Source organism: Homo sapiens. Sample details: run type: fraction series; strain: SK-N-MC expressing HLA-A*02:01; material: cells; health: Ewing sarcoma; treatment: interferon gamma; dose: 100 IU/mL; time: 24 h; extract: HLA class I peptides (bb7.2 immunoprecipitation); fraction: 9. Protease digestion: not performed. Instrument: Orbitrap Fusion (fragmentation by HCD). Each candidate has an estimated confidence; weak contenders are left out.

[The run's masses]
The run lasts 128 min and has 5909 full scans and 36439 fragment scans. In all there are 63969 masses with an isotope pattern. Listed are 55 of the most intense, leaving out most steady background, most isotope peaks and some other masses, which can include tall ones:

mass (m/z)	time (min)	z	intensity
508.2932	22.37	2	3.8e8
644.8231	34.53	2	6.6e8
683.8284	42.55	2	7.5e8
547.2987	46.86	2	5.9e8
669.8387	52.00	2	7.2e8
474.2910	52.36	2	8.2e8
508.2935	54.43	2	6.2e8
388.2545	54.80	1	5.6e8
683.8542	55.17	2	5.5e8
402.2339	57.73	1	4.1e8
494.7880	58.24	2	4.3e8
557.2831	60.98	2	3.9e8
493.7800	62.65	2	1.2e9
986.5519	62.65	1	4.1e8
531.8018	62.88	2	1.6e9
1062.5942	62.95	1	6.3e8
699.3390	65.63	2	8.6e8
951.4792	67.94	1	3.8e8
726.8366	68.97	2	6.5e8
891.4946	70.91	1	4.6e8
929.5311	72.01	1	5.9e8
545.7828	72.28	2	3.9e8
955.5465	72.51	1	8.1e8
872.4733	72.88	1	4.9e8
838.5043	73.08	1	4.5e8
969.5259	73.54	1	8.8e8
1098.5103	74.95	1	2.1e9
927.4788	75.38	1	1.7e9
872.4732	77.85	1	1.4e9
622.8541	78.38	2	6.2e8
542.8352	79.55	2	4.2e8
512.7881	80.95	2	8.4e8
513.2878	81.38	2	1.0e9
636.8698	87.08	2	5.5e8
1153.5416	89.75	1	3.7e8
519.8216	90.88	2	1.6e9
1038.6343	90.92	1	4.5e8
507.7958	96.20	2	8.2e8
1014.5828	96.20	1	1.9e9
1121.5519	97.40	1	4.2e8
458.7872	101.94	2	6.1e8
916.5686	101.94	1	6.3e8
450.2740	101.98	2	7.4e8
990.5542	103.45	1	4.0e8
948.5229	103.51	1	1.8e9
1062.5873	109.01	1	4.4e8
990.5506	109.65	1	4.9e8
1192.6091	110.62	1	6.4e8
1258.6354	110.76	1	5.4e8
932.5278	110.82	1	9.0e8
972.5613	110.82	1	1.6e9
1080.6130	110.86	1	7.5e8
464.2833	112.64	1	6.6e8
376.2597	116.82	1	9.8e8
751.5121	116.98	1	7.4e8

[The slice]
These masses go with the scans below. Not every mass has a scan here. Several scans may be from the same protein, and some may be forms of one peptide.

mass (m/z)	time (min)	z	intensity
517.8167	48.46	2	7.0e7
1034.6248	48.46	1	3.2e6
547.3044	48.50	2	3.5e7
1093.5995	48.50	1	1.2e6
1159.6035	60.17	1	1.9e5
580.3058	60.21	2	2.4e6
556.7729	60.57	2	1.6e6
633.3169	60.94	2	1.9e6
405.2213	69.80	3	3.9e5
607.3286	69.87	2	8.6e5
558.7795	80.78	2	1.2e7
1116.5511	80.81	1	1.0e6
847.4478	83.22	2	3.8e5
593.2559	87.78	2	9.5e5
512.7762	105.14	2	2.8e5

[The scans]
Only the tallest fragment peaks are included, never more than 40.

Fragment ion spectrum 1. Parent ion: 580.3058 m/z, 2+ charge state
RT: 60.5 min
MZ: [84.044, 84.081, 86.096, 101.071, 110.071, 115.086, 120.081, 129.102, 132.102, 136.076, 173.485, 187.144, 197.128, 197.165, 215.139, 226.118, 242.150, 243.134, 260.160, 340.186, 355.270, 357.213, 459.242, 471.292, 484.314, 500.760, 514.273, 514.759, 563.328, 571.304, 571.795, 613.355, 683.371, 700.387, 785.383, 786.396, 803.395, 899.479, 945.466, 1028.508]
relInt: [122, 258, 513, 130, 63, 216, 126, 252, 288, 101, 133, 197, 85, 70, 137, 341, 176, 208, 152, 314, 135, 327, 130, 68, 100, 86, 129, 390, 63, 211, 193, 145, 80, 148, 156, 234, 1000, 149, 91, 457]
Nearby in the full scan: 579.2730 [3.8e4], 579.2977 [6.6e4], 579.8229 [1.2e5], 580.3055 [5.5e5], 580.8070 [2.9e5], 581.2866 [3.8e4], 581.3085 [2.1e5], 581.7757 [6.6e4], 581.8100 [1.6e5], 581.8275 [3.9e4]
Peptide call: KLIEESCPQL 0.99
Labelled peaks:
84.044: immonium E-18
84.081: immonium K-17
86.096: immonium L/I
101.071: immonium Q
132.102: y1
226.118: internal PQ
242.150: y2-18
243.134: y2-17
260.160: y2
340.186: y3-17
355.270: b3
357.213: y3
484.314: b4
514.759: b9^2
571.304: precursor-18^2
571.795: precursor-17^2
613.355: b5
700.387: b6
785.383: b7-18
803.395: b7
1028.508: b9

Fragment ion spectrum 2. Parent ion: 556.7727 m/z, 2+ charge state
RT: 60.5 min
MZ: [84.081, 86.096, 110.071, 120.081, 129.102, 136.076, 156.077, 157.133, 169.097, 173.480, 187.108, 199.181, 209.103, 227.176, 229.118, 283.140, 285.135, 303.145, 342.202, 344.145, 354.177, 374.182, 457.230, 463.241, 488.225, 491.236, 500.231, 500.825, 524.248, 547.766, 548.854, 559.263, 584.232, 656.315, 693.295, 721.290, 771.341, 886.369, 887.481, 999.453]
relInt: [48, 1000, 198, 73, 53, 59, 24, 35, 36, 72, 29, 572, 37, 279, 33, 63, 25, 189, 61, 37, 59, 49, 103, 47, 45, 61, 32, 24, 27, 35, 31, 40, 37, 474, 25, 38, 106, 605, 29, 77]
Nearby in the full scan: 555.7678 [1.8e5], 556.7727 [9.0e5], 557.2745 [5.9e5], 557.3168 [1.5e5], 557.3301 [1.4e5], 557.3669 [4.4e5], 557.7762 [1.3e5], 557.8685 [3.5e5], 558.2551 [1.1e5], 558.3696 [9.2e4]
Peptide call: LLDDPANAHF 0.99
Labelled peaks:
86.096: immonium L/I
110.071: immonium H
120.081: immonium F
169.097: internal PA
199.181: a2
209.103: internal AH
227.176: b2
229.118: internal LD
283.140: internal PAN
285.135: y2-18
303.145: y2
342.202: b3
344.145: internal LDD
354.177: internal PANA
374.182: y3
457.230: b4
488.225: y4
491.236: internal PANAH
500.231: y9^2
547.766: precursor-18^2
559.263: y5
656.315: y6
771.341: y7
886.369: y8
999.453: y9

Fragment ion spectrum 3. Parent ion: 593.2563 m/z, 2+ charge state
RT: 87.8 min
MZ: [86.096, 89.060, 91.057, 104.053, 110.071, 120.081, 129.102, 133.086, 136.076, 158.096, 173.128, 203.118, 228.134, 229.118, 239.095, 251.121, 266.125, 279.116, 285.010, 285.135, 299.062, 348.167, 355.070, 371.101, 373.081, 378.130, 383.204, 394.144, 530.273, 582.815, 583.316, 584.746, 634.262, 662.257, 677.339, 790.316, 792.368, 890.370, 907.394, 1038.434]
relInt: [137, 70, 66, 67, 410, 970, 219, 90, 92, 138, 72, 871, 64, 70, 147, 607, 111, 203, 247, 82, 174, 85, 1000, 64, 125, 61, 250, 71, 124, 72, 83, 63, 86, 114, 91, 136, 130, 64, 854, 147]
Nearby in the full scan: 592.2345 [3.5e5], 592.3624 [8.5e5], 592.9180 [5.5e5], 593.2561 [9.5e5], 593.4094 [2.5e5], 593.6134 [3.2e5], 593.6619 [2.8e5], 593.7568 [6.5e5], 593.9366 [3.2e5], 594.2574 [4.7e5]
Peptide call: FMDDFFHQV 0.99
Labelled peaks:
104.053: immonium M
110.071: immonium H
120.081: immonium F
228.134: y2-18
229.118: y2-17
251.121: a2
266.125: internal HQ
279.116: b2
285.135: internal FH
378.130: internal DDF
383.204: y3
394.144: b3
530.273: y4
584.746: precursor-17^2
677.339: y5
792.368: y6
890.370: y7-17
907.394: y7
1038.434: y8

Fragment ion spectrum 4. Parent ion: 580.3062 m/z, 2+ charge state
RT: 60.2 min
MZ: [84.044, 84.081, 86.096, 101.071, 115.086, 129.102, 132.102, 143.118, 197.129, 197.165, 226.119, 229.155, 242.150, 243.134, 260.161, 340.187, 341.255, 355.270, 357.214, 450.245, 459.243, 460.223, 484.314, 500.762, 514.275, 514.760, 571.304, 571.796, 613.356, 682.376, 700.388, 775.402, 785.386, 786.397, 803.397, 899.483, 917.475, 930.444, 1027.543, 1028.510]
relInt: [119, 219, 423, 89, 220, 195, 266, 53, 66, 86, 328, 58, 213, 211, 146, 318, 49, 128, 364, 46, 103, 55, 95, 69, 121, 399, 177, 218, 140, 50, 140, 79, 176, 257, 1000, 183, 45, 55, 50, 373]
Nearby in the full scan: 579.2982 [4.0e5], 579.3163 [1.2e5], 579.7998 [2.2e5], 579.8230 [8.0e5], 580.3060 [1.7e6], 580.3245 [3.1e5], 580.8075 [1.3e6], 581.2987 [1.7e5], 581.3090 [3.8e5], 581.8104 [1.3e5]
Same precursor as scan 1 and at about the same time. The peaks in common include scan 1's b5, b6, b7, b9, b9^2, y1, y2 and y3.
Peptide call: KLIEESCPQL 0.99
Labelled peaks:
84.044: immonium E-18
84.081: immonium K-17
86.096: immonium L/I
101.071: immonium Q
132.102: y1
226.119: internal PQ
242.150: y2-18
243.134: y2-17
260.161: y2
340.187: y3-17
355.270: b3
357.214: y3
460.223: y4
484.314: b4
514.760: b9^2
571.304: precursor-18^2
571.796: precursor-17^2
613.356: b5
682.376: b6-18
700.388: b6
775.402: a7
785.386: b7-18
803.397: b7
1028.510: b9

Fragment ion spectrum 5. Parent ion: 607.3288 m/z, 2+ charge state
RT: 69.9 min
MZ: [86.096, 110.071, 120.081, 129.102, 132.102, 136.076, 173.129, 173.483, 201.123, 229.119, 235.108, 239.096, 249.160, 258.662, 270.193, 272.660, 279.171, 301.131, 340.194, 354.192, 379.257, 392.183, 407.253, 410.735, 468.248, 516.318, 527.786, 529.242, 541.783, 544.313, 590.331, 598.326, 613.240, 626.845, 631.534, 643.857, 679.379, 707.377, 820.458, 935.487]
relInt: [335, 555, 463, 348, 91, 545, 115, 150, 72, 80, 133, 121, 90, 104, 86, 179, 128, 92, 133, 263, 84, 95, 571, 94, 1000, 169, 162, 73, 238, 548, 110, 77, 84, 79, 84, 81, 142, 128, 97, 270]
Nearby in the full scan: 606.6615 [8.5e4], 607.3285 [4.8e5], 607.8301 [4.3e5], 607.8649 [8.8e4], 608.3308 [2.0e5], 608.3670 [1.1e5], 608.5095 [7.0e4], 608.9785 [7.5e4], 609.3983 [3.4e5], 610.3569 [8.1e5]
Peptide call: RLHHYLDFI 0.99
Labelled peaks:
86.096: immonium L/I
110.071: immonium H
120.081: immonium F
132.102: y1
136.076: immonium Y
201.123: internal LD-28
229.119: internal LD
270.193: b2
272.660: b4^2
279.171: y2
301.131: internal HY
354.192: b5^2
379.257: a3
392.183: internal YLD
407.253: b3
410.735: b6^2
468.248: b7^2
516.318: a4
529.242: internal HYLD
541.783: b8^2
544.313: b4
598.326: precursor-18^2
679.379: a5
707.377: b5
820.458: b6
935.487: b7

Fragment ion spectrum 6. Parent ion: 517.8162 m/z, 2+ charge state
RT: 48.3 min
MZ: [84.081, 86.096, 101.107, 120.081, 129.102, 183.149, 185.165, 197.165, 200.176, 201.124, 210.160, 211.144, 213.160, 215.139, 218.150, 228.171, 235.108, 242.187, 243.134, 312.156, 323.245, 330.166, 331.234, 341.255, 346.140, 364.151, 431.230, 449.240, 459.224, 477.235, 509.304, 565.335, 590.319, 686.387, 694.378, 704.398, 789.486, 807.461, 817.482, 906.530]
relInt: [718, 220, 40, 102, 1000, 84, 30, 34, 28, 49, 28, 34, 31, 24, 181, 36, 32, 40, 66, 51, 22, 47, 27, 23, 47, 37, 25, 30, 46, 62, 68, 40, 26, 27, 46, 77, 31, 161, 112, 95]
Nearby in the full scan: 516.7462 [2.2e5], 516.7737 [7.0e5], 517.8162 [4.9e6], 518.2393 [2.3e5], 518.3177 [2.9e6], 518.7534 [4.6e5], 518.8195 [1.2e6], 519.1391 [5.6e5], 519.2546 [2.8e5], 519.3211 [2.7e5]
Peptide call: KVIESFIKA 0.99
Labelled peaks:
84.081: immonium K-17
86.096: immonium L/I
101.107: a1
120.081: immonium F
200.176: a2
201.124: y2-17
210.160: b2-18
211.144: b2-17
218.150: y2
228.171: b2
312.156: internal IES-18
323.245: b3-18
330.166: internal IES
331.234: y3
341.255: b3
346.140: internal ESF-18
364.151: internal ESF
477.235: internal IESF
509.304: precursor-17^2
565.335: y5
686.387: b6-18
694.378: y6
704.398: b6
789.486: a7
807.461: y7
817.482: b7
906.530: y8

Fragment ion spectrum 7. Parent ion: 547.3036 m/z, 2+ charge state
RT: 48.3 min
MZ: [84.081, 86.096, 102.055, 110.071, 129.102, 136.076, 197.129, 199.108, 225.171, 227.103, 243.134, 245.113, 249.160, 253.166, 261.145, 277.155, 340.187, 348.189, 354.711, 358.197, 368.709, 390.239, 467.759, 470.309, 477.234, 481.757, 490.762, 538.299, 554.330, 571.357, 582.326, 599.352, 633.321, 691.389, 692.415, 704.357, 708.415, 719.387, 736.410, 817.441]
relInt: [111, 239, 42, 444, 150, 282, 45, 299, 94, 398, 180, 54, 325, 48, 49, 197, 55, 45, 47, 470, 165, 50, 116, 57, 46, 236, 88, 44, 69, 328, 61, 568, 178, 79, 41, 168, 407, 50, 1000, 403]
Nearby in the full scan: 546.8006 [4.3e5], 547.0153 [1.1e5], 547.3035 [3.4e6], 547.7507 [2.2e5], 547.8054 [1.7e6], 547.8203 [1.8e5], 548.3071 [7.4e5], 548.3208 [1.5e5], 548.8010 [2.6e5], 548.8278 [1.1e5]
Peptide call: RLLSEHPEL 0.99
Labelled peaks:
86.096: immonium L/I
102.055: immonium E
110.071: immonium H
199.108: internal PE-28
227.103: internal PE
243.134: y2-18
253.166: b2-17
261.145: y2
340.187: y3-18
358.197: y3
368.709: b6^2
470.309: b4
481.757: b8^2
538.299: precursor-18^2
571.357: a5
582.326: b5-17
599.352: b5
708.415: a6
719.387: b6-17
736.410: b6

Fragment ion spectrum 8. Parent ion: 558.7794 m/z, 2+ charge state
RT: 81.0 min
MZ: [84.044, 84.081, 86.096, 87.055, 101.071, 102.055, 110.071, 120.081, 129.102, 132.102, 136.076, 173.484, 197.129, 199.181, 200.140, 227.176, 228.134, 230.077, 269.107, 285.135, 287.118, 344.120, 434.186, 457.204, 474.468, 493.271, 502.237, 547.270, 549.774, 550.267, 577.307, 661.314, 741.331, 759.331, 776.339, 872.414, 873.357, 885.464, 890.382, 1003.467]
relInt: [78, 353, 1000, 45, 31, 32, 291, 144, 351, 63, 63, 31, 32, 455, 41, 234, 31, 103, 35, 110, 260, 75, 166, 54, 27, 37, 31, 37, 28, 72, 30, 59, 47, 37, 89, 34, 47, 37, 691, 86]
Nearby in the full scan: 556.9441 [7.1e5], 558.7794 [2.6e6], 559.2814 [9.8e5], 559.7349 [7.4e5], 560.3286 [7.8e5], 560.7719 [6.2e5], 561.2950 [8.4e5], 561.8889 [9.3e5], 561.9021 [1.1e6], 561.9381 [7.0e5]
Peptide call: LLNDNIFHM 0.99
Labelled peaks:
86.096: immonium L/I
87.055: immonium N
110.071: immonium H
120.081: immonium F
199.181: a2
200.140: internal LN-28
227.176: b2
228.134: internal LN
230.077: internal ND
269.107: y2-18
285.135: internal FH
287.118: y2
344.120: internal NDN
434.186: y3
457.204: internal LNDN
502.237: y8^2
547.270: y4
549.774: precursor-18^2
550.267: precursor-17^2
661.314: y5
776.339: y6
873.357: y7-17
890.382: y7
1003.467: y8

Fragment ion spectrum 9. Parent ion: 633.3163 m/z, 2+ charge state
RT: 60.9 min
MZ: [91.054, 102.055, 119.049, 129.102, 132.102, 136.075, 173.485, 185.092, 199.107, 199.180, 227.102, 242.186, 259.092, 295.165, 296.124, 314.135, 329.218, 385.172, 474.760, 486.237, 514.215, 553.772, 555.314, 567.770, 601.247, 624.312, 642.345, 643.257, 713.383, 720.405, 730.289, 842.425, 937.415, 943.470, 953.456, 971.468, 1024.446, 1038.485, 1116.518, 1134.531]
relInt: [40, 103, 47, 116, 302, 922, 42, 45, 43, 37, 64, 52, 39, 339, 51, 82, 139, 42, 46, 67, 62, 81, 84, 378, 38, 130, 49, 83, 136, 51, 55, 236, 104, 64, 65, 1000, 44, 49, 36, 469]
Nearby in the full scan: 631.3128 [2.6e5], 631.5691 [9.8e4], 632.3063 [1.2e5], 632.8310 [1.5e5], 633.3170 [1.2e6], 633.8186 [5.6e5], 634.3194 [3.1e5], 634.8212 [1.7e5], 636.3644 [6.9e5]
Peptide call: KLSPESAEEYI 0.99
Labelled peaks:
102.055: immonium E
132.102: y1
136.075: immonium Y
185.092: internal SP
199.107: internal PE-28
227.102: internal PE
242.186: b2
259.092: internal EE
295.165: y2
296.124: internal SPE-18
314.135: internal SPE
329.218: b3
385.172: internal PESA
486.237: b9^2
514.215: internal PESAE
555.314: b5
567.770: b10^2
624.312: precursor-18^2
642.345: b6
643.257: internal PESAEE
713.383: b7
842.425: b8
937.415: y8
943.470: a9
953.456: b9-18
971.468: b9
1024.446: y9
1116.518: b10-18
1134.531: b10

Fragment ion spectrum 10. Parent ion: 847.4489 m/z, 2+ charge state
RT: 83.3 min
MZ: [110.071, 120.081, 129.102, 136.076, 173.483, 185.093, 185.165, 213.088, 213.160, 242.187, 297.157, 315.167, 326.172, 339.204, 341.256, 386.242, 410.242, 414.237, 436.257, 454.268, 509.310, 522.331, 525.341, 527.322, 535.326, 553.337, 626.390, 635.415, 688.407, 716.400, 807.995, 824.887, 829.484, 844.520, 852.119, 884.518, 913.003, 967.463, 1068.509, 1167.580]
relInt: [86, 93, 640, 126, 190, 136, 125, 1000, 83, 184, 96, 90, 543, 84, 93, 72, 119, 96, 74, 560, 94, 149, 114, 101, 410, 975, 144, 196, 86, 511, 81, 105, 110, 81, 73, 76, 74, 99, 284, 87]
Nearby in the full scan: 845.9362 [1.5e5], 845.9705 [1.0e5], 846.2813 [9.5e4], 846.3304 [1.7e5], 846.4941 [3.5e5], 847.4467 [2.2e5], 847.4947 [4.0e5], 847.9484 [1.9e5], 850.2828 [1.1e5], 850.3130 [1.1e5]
Peptide call: no reliable match

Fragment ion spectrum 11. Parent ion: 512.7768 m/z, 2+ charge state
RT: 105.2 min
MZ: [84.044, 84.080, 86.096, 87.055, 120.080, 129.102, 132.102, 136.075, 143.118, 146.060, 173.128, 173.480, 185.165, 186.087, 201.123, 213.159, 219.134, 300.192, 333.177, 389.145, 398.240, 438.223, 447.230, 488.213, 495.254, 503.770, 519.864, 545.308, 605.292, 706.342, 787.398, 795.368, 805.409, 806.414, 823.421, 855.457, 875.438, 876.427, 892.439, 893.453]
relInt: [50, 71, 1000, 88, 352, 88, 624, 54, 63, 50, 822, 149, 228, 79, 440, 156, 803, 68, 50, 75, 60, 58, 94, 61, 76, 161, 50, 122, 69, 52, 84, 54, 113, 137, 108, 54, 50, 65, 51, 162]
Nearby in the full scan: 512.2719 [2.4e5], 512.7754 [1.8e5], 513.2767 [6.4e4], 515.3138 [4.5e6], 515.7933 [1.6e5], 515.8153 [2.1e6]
Peptide call: VLANFFNSL 0.99
Labelled peaks:
86.096: immonium L/I
87.055: immonium N
120.080: immonium F
132.102: y1
185.165: a2
186.087: internal AN
201.123: y2-18
213.159: b2
219.134: y2
333.177: y3
398.240: b4
503.770: precursor-18^2
545.308: b5
795.368: y7-17
806.414: b7
875.438: b8-18
876.427: b8-17
893.453: b8

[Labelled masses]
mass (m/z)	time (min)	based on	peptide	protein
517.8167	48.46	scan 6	KVIESFIKA	RB1
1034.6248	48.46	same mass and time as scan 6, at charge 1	KVIESFIKA	RB1
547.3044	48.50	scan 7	RLLSEHPEL	RB1
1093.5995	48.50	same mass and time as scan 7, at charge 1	RLLSEHPEL	RB1
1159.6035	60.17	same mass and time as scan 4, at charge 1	KLIEESCPQL	ANAPC5
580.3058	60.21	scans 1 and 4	KLIEESCPQL	ANAPC5
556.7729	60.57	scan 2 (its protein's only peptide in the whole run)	LLDDPANAHF	ETV5 (rests on one peptide)
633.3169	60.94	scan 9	KLSPESAEEYI	XAB2
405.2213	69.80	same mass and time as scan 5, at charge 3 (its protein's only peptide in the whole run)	RLHHYLDFI	CYP4F22 (rests on one peptide)
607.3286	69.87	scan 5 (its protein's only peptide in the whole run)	RLHHYLDFI	CYP4F22 (rests on one peptide)
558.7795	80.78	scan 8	LLNDNIFHM	RB1
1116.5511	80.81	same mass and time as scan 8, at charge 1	LLNDNIFHM	RB1
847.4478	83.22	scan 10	unassigned	-
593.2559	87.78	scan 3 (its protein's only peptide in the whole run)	FMDDFFHQV	STX2 (rests on one peptide)
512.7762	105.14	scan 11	VLANFFNSL	DYNC1LI1

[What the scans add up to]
- Scans 6, 7 and 8: 3 peptides of Retinoblastoma-associated protein (RB1, P06400). These scans cover residues 476-484, 530-538 and 668-676 of its 928 residues.